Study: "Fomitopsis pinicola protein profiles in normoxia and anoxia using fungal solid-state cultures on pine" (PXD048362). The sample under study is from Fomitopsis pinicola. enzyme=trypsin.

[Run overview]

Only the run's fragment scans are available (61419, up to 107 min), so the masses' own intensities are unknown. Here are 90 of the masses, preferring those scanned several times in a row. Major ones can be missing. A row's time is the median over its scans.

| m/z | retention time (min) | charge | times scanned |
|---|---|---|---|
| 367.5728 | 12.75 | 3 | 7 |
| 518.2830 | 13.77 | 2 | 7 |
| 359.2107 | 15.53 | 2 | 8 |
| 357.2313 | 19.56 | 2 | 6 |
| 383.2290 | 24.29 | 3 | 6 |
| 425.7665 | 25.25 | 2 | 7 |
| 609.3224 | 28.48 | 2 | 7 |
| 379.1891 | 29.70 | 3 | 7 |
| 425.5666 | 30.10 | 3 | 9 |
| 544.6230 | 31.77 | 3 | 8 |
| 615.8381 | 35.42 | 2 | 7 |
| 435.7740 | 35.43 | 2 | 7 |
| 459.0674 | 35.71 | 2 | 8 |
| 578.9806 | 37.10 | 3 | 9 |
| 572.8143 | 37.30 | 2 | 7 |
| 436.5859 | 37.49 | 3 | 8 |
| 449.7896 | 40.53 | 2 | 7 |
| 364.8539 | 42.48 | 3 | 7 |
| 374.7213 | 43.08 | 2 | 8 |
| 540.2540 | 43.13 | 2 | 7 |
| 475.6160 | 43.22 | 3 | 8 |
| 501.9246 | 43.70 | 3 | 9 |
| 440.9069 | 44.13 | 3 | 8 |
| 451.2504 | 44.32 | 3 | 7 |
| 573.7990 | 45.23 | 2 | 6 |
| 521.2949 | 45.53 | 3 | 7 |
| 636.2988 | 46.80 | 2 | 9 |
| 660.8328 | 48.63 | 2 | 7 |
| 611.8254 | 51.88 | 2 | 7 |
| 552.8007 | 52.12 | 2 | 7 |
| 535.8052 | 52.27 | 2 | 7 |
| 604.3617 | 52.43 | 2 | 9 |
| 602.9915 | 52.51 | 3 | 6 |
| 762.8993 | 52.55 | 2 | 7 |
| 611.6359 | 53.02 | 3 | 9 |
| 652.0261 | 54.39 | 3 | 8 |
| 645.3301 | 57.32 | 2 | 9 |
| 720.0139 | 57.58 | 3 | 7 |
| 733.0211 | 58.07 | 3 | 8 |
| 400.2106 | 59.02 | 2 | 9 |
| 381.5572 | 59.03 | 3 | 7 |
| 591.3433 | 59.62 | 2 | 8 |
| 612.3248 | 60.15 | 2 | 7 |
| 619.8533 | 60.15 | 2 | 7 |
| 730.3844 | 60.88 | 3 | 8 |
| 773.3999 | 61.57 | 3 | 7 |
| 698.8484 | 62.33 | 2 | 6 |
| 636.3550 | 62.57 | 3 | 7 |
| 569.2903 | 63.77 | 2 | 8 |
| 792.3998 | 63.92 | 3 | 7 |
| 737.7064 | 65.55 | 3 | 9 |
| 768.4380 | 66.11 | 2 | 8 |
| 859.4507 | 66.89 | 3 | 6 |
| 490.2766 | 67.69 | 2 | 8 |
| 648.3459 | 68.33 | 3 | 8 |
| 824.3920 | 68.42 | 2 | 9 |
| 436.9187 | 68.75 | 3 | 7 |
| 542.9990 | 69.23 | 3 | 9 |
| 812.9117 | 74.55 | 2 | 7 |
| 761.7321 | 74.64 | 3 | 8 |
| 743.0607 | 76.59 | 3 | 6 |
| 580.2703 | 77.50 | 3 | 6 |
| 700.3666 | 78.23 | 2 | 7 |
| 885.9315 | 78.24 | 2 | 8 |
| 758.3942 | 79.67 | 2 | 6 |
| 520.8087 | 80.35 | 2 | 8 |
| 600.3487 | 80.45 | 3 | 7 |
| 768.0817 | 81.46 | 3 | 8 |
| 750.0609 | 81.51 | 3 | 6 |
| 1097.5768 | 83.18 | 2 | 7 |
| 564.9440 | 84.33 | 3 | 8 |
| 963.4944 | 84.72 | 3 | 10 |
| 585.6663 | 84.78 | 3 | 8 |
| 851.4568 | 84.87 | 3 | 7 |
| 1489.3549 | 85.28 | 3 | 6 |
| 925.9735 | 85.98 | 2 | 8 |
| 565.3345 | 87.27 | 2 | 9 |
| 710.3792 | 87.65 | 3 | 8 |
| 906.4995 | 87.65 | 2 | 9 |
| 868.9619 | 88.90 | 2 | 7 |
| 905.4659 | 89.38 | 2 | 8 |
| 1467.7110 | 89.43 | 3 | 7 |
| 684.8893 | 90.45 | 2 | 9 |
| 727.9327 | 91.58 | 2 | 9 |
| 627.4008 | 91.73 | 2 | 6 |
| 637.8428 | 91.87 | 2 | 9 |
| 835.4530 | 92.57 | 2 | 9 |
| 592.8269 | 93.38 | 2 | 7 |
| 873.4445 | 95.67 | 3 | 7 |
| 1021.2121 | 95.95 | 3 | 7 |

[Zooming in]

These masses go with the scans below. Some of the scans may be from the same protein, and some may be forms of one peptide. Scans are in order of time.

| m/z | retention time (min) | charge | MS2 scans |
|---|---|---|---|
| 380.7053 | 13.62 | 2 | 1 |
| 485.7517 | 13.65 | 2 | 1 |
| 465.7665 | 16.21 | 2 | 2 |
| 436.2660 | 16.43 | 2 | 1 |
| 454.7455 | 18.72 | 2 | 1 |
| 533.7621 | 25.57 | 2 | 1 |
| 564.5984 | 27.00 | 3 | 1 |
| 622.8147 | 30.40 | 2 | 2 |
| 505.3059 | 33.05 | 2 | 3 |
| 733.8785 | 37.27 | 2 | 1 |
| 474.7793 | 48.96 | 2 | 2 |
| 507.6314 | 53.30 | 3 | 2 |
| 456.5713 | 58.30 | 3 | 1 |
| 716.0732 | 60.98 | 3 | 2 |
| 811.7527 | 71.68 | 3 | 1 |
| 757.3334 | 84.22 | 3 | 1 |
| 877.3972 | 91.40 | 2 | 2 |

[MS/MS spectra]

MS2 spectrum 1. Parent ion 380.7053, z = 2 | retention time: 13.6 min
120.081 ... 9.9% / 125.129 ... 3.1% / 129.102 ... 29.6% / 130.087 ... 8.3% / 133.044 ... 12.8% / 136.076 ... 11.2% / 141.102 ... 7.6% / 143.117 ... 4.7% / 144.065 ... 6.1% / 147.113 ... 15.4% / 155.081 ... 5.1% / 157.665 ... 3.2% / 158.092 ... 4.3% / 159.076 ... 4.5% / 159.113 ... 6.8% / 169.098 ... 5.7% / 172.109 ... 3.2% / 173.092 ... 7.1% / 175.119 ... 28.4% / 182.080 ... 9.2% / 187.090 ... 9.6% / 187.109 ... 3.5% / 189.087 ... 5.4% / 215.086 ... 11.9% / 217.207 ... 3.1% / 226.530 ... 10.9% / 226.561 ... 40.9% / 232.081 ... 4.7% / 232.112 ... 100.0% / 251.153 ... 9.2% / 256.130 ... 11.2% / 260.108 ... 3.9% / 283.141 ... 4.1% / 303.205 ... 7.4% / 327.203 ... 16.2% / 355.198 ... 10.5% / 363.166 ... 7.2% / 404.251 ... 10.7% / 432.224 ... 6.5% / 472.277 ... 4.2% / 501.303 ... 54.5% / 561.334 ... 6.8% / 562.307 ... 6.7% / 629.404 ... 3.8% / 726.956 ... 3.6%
Identified fragments: 147.113 is y1 +K, 303.205 is y3 +GV, 404.251 is y4 +T, 501.303 is y5 +P, 251.153 is y5(2+), 260.108 is b2 +C[Carbamidomethyl]V, 129.102 is y1-H2O, 130.087 is y1-NH3, 133.044 is a1, 232.112 is a2, 159.076 is TG internal, 256.130 is PTG internal, 355.198 is VPTG internal
Suggested sequence: C[Carbamidomethyl]VPTGVK
Chance of being right: 0.90
Could also be: none close

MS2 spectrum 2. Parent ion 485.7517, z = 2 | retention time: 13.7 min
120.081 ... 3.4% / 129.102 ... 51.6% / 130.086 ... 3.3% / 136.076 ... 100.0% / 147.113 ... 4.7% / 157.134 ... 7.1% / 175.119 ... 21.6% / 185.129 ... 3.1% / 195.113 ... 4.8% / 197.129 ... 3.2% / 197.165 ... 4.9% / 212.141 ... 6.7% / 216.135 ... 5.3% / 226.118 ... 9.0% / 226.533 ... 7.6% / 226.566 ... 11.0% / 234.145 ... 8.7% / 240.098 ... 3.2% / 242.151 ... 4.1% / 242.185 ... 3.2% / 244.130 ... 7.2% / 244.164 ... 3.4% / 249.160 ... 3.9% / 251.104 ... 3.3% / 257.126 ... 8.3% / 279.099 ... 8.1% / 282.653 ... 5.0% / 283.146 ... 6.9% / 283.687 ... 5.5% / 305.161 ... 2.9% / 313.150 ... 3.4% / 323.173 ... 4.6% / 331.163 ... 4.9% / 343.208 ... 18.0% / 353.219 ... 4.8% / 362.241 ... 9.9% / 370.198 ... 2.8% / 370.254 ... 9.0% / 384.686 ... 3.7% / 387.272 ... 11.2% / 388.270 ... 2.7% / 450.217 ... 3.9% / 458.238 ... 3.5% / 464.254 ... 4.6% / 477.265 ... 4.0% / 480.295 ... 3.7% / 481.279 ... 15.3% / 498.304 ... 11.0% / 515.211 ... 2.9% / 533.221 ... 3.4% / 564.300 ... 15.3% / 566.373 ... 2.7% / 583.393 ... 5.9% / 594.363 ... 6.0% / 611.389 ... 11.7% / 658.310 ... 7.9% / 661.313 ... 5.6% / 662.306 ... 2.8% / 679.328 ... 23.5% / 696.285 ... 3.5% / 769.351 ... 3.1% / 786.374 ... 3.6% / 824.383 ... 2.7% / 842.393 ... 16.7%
Identified fragments: 175.119 is y1 +R, 343.208 is y3 +PA, 458.238 is y4 +D, 658.310 is y6 +AE, 786.374 is y7 +Q, 185.129 is b2 +LA, 769.351 is y7-NH3, 384.686 is y7-H2O(2+), 157.134 is a2
Suggested sequence: LAQAEDPAR
Chance of being right: 0.90
Could also be: none close
Another precursor seems to contribute: KLQQIYDSDKSK (3+, m/z 484.93): 147.113 is y1, 234.145 is y2, 242.185 is b2, 362.241 is y3, 477.265 is y4, 498.304 is b4, 564.300 is y5, 611.389 is b5, 679.328 is y6, 842.393 is y7

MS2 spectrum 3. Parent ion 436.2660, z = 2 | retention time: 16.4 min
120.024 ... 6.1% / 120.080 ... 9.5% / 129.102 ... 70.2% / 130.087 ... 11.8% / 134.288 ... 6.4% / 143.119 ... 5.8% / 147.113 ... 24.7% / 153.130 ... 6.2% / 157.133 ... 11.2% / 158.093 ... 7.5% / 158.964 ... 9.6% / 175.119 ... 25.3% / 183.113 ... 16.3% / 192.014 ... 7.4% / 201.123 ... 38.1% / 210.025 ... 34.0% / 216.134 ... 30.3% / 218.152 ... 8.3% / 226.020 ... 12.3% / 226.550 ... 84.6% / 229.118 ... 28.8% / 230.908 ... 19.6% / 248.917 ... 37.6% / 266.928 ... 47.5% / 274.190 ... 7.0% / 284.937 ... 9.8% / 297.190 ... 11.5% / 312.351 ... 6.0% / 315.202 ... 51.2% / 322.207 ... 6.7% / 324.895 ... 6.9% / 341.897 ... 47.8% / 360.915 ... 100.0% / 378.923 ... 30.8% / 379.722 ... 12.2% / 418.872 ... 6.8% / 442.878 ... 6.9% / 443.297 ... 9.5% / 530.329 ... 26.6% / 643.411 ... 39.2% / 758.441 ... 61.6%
Identified fragments: 147.113 is y1 +K, 218.152 is y2 +A, 315.202 is y3 +P, 443.297 is y4 +K, 530.329 is y5 +S, 643.411 is y6 +L, 322.207 is y6(2+), 758.441 is y7 +D, 379.722 is y7(2+), 229.118 is b2 +ID, 129.102 is y1-H2O, 130.087 is y1-NH3, 297.190 is y3-H2O, 201.123 is a2
Suggested sequence: IDLSKPAK
Chance of being right: 0.99
Could also be: none close

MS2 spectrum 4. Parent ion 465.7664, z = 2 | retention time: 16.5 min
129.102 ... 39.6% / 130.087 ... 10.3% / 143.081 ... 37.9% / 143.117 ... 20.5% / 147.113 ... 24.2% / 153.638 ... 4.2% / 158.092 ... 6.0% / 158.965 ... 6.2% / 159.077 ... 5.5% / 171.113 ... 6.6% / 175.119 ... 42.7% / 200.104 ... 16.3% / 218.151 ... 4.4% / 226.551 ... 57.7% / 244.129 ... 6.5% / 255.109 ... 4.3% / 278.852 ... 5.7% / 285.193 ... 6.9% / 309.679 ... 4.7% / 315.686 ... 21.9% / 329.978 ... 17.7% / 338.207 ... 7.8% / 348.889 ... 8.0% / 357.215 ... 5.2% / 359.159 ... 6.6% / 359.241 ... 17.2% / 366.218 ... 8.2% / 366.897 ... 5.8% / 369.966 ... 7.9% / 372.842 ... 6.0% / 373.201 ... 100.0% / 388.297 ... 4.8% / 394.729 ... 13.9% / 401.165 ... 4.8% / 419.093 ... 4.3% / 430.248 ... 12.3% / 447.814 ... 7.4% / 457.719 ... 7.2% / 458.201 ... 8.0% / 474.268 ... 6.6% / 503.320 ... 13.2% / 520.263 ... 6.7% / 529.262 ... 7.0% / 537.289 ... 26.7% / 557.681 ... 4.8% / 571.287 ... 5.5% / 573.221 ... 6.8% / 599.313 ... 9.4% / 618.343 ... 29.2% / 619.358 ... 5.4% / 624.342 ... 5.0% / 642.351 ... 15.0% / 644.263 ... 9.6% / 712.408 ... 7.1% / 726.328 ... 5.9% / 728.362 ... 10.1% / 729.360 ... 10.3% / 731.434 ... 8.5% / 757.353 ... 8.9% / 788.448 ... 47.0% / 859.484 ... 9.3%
Identified fragments: 147.113 is y1 +K, 388.297 is y3 +KI, 503.320 is y4 +D, 618.343 is y5 +D, 309.679 is y5(2+), 731.434 is y6 +L, 366.218 is y6(2+), 788.448 is y7 +G, 394.729 is y7(2+), 859.484 is y8 +A, 430.248 is y8(2+), 143.081 is b2 +AA, 200.104 is b3 +G, 129.102 is y1-H2O, 130.087 is y1-NH3, 357.215 is y6-H2O(2+), 359.159 is DDK internal, 401.165 is GLDD internal
Suggested sequence: AAGLDDKIK
Chance of being right: 0.99
Could also be: none close

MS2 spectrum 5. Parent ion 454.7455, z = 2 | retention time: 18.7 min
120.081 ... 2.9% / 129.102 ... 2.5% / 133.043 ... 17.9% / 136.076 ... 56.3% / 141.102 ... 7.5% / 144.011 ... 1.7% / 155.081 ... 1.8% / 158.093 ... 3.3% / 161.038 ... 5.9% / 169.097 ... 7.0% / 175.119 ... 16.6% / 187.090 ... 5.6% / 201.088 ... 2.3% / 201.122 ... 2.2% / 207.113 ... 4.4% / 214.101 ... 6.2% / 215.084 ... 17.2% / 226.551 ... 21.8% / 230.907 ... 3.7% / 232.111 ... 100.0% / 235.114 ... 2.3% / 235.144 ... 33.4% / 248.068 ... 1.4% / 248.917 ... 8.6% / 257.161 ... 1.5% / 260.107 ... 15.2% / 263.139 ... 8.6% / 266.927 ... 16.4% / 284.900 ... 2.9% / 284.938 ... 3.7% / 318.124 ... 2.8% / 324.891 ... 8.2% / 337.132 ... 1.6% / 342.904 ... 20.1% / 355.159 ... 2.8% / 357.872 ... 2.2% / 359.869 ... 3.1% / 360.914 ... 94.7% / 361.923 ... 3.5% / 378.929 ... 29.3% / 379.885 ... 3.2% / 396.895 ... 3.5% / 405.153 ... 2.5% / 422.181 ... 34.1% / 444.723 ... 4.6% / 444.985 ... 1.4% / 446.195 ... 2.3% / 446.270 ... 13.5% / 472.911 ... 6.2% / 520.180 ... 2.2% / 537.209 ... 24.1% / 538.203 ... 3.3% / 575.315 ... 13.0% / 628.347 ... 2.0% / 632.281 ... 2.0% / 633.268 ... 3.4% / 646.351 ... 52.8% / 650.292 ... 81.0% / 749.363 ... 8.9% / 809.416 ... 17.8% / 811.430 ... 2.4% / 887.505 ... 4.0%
Identified fragments: 175.119 is y1 +R, 446.270 is y4 +ATV, 575.315 is y5 +E, 646.351 is y6 +A, 809.416 is y7 +Y, 263.139 is b2 +VY, 158.093 is y1-NH3, 257.161 is y2-NH3, 628.347 is y6-H2O, 235.144 is a2, 136.076 is imm Y
Suggested sequence: VYAEATVR
Chance of being right: 0.99
Could also be: none close
Another precursor seems to contribute: C[Carbamidomethyl]VLDSC[Carbamidomethyl]R (2+, m/z 455.20): 260.107 is b2, 422.181 is y3, 537.209 is y4, 650.292 is y5, 749.363 is y6

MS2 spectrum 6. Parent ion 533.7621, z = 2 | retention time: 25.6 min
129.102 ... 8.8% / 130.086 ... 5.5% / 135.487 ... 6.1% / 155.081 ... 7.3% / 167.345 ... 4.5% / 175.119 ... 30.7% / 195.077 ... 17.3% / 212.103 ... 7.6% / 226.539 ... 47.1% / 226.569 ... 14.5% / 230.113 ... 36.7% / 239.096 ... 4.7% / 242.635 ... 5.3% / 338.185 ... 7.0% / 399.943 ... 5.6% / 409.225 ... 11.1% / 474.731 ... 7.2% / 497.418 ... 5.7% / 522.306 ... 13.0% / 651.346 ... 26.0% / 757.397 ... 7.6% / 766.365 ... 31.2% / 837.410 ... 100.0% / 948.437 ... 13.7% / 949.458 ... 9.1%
Identified fragments: 175.119 is y1 +R, 338.185 is y2 +Y, 409.225 is y3 +A, 522.306 is y4 +L, 651.346 is y5 +E, 766.365 is y6 +D, 837.410 is y7 +A, 230.113 is b2 +TQ, 948.437 is y8-NH3, 474.731 is y8-NH3(2+), 212.103 is b2-H2O
Suggested sequence: TQADELAYR
Chance of being right: 0.99
Could also be: none close

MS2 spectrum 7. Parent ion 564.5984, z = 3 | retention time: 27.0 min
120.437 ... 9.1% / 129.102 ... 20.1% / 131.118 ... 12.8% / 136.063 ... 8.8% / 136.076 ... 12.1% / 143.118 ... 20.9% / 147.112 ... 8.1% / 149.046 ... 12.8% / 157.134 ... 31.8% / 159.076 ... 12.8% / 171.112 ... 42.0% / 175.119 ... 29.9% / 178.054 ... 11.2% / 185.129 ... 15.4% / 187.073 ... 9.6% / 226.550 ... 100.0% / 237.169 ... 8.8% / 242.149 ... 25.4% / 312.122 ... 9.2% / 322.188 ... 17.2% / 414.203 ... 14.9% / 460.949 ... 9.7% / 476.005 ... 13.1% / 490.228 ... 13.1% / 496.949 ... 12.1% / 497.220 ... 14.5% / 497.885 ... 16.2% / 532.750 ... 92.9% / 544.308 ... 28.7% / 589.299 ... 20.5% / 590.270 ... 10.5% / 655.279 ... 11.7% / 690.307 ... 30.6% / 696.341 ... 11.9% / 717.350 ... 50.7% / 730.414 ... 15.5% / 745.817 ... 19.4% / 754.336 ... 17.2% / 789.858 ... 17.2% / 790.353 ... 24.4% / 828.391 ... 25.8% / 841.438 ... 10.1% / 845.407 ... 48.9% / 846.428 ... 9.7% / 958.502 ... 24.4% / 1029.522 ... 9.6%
Identified fragments: 175.119 is y1 +R, 322.188 is y2 +F, 532.750 is y8(2+), 590.270 is y9(2+) +D, 690.307 is y11(2+) +AE, 754.336 is y12(2+) +Q, 789.858 is y13(2+) +A, 185.129 is b2 +LA, 745.817 is y12-NH3(2+), 157.134 is a2
Suggested sequence: LAQAEDPARC[Carbamidomethyl]EEFR
Chance of being right: 0.99
Could also be: none close

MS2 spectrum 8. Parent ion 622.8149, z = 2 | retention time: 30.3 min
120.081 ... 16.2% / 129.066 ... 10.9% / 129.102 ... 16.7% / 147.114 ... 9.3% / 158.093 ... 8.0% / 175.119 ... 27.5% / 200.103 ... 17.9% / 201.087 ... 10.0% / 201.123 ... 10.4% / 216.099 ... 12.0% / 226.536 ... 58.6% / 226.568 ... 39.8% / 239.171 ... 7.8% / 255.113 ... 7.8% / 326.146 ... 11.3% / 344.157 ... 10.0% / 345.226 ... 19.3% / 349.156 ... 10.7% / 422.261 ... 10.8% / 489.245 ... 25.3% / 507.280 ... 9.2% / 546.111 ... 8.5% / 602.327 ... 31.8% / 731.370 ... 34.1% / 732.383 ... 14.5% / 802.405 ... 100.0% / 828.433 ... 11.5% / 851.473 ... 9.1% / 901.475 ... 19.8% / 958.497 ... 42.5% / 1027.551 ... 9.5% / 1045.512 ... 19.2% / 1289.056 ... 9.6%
Identified fragments: 175.119 is y1 +R, 489.245 is y5, 602.327 is y6 +L, 731.370 is y7 +E, 802.405 is y8 +A, 901.475 is y9 +V, 958.497 is y10 +G, 129.066 is b2 +AG, 200.103 is b3 +A, 344.157 is b5 +SG, 158.093 is y1-NH3, 326.146 is b5-H2O, 201.087 is AE internal, 216.099 is GAS internal
Suggested sequence: AGASGVAELGEAGR
Chance of being right: 0.99
Could also be: none close

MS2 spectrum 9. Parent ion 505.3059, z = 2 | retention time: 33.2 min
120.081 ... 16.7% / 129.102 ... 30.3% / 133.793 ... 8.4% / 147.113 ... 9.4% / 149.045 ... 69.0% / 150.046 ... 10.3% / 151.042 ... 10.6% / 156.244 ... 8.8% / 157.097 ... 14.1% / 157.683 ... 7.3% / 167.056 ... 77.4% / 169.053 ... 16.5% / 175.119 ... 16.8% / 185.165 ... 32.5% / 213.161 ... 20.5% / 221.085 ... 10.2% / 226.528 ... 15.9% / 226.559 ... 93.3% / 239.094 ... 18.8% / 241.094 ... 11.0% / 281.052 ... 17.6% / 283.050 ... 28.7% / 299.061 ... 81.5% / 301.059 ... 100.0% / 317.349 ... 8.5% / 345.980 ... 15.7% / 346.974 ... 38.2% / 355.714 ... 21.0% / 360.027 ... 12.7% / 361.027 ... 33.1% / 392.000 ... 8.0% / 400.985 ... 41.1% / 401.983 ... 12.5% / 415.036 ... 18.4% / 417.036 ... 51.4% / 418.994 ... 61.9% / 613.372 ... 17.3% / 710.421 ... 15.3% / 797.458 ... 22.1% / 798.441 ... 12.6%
Identified fragments: 147.113 is y1 +K, 613.372 is y6, 710.421 is y7 +P, 355.714 is y7(2+), 797.458 is y8 +S, 213.161 is b2 +LV, 129.102 is y1-H2O, 185.165 is a2
Suggested sequence: LVSPPGIQAK
Chance of being right: 0.90
Could also be: none close

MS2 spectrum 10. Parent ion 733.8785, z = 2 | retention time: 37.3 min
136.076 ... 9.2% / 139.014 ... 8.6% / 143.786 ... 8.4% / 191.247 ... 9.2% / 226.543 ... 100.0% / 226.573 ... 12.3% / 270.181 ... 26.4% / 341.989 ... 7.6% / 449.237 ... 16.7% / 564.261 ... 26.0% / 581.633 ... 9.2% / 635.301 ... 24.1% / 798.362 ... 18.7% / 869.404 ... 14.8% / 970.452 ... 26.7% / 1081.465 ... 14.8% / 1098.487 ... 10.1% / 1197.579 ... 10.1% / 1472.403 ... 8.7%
Identified fragments: 449.237 is y5, 564.261 is y6 +N[Deamidated], 635.301 is y7 +A, 798.362 is y8 +Y, 869.404 is y9 +A, 970.452 is y10 +T, 1197.579 is y12 +VQ, 270.181 is b3 +VGI, 1081.465 is y11-NH3, 136.076 is imm Y
Suggested sequence: VGIVQTAYAN[Deamidated]GGSTK
Chance of being right: 0.99
Could also be: none close

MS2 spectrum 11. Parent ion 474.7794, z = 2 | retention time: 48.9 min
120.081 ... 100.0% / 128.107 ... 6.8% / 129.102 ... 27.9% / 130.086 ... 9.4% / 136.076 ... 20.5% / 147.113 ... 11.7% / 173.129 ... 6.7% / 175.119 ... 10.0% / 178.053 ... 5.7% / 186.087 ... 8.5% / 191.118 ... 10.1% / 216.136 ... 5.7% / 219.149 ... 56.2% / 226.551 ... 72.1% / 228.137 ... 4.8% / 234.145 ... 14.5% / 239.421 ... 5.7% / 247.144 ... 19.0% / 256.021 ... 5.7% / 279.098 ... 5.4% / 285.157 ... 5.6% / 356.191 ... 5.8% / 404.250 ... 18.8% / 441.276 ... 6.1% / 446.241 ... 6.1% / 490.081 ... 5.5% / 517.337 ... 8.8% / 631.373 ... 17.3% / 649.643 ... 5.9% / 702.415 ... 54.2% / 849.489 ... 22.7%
Identified fragments: 147.113 is y1 +K, 234.145 is y2 +S, 404.250 is y4 +GL, 517.337 is y5 +L, 631.373 is y6 +N, 702.415 is y7 +A, 849.489 is y8 +F, 247.144 is b2 +VF, 129.102 is y1-H2O, 130.086 is y1-NH3, 216.136 is y2-H2O, 219.149 is a2, 186.087 is AN internal, 285.157 is NLG internal, 356.191 is ANLG internal, 446.241 is FANL internal, 120.081 is imm F
Suggested sequence: VFANLGLSK
Chance of being right: 0.99
Could also be: none close

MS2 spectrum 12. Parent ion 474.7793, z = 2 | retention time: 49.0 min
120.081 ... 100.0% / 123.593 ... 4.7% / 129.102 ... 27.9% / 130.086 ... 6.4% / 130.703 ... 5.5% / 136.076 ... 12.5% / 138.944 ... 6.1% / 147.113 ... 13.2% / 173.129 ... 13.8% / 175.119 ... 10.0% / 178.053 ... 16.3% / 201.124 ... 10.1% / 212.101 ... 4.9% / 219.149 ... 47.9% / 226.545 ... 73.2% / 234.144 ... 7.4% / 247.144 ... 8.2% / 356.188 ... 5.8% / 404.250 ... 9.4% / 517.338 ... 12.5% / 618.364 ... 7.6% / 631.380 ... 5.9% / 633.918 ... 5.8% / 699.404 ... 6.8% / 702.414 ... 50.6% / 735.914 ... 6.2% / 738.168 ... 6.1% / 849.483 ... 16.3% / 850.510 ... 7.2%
Same precursor as scan 11 and at about the same time. The peaks in common include scan 11's b2, y1, y2, y4, y5, y6, y7 and y8.
Identified fragments: 147.113 is y1 +K, 234.144 is y2 +S, 404.250 is y4 +GL, 517.338 is y5 +L, 631.380 is y6 +N, 702.414 is y7 +A, 849.483 is y8 +F, 247.144 is b2 +VF, 129.102 is y1-H2O, 130.086 is y1-NH3, 219.149 is a2, 173.129 is LS-CO internal, 201.124 is LS internal, 120.081 is imm F
Suggested sequence: VFANLGLSK
Chance of being right: 0.99
Could also be: none close

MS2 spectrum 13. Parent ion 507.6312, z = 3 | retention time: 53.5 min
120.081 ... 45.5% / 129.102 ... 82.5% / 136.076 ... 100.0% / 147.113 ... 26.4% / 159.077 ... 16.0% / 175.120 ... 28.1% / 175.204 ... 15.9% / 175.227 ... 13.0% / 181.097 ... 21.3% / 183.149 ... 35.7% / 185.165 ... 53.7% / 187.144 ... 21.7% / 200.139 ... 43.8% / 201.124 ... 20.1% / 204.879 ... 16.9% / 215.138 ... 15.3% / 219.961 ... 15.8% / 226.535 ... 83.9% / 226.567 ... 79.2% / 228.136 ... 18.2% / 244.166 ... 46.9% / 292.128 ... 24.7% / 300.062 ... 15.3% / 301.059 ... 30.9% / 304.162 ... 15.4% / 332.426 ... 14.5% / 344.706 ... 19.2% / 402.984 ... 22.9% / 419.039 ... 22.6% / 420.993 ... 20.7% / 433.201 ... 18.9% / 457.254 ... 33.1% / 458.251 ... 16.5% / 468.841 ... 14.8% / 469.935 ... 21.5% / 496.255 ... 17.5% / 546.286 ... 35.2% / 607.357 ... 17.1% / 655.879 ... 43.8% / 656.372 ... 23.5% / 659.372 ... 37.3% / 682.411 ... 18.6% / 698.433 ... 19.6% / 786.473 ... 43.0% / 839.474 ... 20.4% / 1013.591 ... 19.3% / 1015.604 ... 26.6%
Identified fragments: 175.120 is y1 +R, 457.254 is y4 +PGQ, 698.433 is y6 +LK, 607.357 is y11(2+), 655.879 is y12(2+) +P, 469.935 is y13(3+) +P, 183.149 is a2
Suggested sequence: LPPSLSEVLKPGQR
Chance of being right: 0.90
Could also be: none close

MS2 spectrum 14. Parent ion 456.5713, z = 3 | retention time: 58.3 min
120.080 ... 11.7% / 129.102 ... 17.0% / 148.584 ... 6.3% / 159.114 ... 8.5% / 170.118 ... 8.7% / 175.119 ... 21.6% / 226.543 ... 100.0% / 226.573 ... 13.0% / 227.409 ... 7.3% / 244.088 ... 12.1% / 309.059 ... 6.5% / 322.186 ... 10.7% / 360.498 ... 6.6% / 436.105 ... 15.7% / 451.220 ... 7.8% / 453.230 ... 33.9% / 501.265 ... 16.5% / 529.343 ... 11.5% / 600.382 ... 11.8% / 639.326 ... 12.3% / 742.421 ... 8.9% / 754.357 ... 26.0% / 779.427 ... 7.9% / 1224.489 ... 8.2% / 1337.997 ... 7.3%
Identified fragments: 175.119 is y1 +R, 322.186 is y2 +F, 453.230 is y3 +M, 639.326 is y5 +SV, 754.357 is y6 +D, 501.265 is b5, 120.080 is imm F
Suggested sequence: TKGDVLDSVMFR
Chance of being right: 0.99
Could also be: none close

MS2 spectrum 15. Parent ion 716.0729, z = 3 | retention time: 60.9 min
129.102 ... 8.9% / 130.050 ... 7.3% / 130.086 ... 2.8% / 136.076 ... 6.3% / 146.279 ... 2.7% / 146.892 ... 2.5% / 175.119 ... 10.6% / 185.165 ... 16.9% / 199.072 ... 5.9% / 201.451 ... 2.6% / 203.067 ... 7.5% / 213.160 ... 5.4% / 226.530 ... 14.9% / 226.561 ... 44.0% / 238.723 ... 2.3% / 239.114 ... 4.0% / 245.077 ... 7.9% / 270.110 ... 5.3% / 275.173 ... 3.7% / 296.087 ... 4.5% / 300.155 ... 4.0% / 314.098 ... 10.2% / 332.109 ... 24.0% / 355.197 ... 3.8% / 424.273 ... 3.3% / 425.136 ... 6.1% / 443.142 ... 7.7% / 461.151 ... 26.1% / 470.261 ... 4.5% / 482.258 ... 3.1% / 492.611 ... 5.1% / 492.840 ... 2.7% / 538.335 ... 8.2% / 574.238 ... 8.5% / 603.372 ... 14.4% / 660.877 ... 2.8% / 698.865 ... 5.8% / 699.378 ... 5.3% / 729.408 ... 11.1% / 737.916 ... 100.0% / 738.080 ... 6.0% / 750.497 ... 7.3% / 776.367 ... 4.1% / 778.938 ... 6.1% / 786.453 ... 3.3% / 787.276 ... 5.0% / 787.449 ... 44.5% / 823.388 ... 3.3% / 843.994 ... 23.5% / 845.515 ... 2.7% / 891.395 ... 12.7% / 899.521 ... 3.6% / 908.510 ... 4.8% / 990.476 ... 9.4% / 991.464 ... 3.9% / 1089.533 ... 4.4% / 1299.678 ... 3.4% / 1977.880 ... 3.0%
Identified fragments: 275.173 is y3 +GAK, 776.367 is y8, 891.395 is y9 +D, 990.476 is y10 +V, 1089.533 is y11 +V, 1299.678 is y13 +PL, 698.865 is y14(2+) +P, 213.160 is b2 +LV, 750.497 is b8, 424.273 is b9(2+) +P, 129.102 is y1-H2O, 130.086 is y1-NH3, 300.155 is y7-NH3(2+), 185.165 is a2
Suggested sequence: LVAGKPAIPPLVVDC[Carbamidomethyl]ANGVGAK
Chance of being right: 0.90
Could also be: none close

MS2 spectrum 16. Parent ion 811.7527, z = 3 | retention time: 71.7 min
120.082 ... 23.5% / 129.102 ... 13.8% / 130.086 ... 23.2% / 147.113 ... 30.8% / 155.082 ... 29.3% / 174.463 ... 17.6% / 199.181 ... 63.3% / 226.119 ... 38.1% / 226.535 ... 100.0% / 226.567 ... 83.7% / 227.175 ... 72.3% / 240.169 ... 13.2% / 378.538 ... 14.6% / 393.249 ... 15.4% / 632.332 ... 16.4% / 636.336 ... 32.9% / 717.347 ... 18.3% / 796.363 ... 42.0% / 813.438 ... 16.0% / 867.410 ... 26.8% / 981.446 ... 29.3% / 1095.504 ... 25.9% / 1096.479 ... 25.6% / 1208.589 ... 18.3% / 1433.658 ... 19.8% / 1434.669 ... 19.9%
Identified fragments: 147.113 is y1 +K, 393.249 is y3 +FV, 636.336 is y6 +GAD, 796.363 is y7 +C[Carbamidomethyl], 867.410 is y8 +A, 981.446 is y9 +N, 1095.504 is y10 +N, 1208.589 is y11 +L, 717.347 is y14(2+) +PGA, 227.175 is b2 +LI, 129.102 is y1-H2O, 130.086 is y1-NH3, 199.181 is a2, 155.082 is PG internal, 226.119 is PGA internal, 120.082 is imm F
Suggested sequence: LILANTATTTPGALNNAC[Carbamidomethyl]GADFVK
Chance of being right: 0.90
Could also be: none close

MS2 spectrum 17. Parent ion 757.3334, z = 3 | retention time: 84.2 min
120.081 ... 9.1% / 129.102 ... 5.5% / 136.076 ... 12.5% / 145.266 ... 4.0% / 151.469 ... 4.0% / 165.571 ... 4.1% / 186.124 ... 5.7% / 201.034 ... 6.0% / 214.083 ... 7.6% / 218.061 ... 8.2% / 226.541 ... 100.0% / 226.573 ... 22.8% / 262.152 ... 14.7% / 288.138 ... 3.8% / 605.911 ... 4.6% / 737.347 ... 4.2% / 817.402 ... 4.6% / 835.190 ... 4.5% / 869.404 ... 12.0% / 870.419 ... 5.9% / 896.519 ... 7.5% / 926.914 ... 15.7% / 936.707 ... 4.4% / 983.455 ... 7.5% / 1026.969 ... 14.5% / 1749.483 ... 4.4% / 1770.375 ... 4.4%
Identified fragments: 262.152 is y2 +SR, 869.404 is y14(2+), 926.914 is y15(2+) +D, 983.455 is y16(2+) +L, 1026.969 is y17(2+) +S, 218.061 is b2 +GC[Carbamidomethyl], 136.076 is imm Y
Suggested sequence: GC[Carbamidomethyl]SLDGDADRLMYYYLDSR
Chance of being right: 0.90
Could also be: none close

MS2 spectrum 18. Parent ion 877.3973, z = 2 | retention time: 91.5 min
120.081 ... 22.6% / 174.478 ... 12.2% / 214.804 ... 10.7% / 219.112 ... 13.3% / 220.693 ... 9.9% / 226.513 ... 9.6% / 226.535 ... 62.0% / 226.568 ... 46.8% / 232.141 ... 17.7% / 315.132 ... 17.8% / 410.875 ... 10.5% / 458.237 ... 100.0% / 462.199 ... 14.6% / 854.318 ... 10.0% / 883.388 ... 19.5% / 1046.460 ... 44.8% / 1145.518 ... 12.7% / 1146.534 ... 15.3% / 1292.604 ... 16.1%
Identified fragments: 232.141 is y2 +GR, 458.237 is y4 +PE, 883.388 is y7 +YFD, 1046.460 is y8 +Y, 1145.518 is y9 +V, 1292.604 is y10 +F, 219.112 is b2 +FA, 462.199 is b4 +QD, 315.132 is AQD internal, 120.081 is imm F
Suggested sequence: FAQDFVYYFDPEGR
Chance of being right: 0.99
Could also be: none close

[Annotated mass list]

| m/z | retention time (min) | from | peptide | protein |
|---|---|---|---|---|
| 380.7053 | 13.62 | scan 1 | C[Carbamidomethyl]VPTGVK | Phosphoacetylglucosamine mutase (S8EFM0) |
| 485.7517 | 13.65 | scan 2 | LAQAEDPAR | DUF2264 domain-containing protein (S8E1K3) |
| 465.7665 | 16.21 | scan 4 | AAGLDDKIK | Phosphoacetylglucosamine mutase (S8EFM0) |
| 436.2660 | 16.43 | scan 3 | IDLSKPAK | Phosphoacetylglucosamine mutase (S8EFM0) |
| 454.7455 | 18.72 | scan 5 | VYAEATVR | Phosphoacetylglucosamine mutase (S8EFM0) |
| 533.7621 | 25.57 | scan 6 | TQADELAYR | Phosphoacetylglucosamine mutase (S8EFM0) |
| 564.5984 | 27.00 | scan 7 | LAQAEDPARC[Carbamidomethyl]EEFR | DUF2264 domain-containing protein (S8E1K3) |
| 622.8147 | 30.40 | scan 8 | AGASGVAELGEAGR | DUF2264 domain-containing protein (S8E1K3) |
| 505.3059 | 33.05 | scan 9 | LVSPPGIQAK | Phosphoacetylglucosamine mutase (S8EFM0) |
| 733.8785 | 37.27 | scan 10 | VGIVQTAYAN[Deamidated]GGSTK | Phosphoacetylglucosamine mutase (S8EFM0) |
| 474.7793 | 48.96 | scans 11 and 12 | VFANLGLSK | DUF2264 domain-containing protein (S8E1K3) |
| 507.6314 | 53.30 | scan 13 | LPPSLSEVLKPGQR | Phosphoacetylglucosamine mutase (S8EFM0) |
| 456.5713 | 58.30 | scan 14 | TKGDVLDSVMFR | Phosphoacetylglucosamine mutase (S8EFM0) |
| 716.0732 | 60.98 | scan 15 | LVAGKPAIPPLVVDC[Carbamidomethyl]ANGVGAK | Phosphoacetylglucosamine mutase (S8EFM0) |
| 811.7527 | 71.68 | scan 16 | LILANTATTTPGALNNAC[Carbamidomethyl]GADFVK | Phosphoacetylglucosamine mutase (S8EFM0) |
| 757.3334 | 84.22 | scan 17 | GC[Carbamidomethyl]SLDGDADRLMYYYLDSR | Phosphoacetylglucosamine mutase (S8EFM0) |
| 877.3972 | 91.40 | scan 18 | FAQDFVYYFDPEGR | DUF2264 domain-containing protein (S8E1K3) |

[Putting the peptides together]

- Scans 1, 3, 4, 5, 6, 9, 10, 13, 14, 15, 16 and 17: 12 peptides of Phosphoacetylglucosamine mutase (FOMPIDRAFT_1141107, S8EFM0, Fomitopsis schrenkii). These scans cover residues 33-44, 120-127, 202-223, 238-261, 266-298, 323-346, 356-362, 478-487 and 513-529 of its 550 residues.
- Scans 2, 7, 8, 11, 12 and 18: 5 peptides of DUF2264 domain-containing protein (FOMPIDRAFT_1061956, S8E1K3, Fomitopsis schrenkii). These scans cover residues 162-170, 227-240, 246-259 and 552-565 of its 640 residues.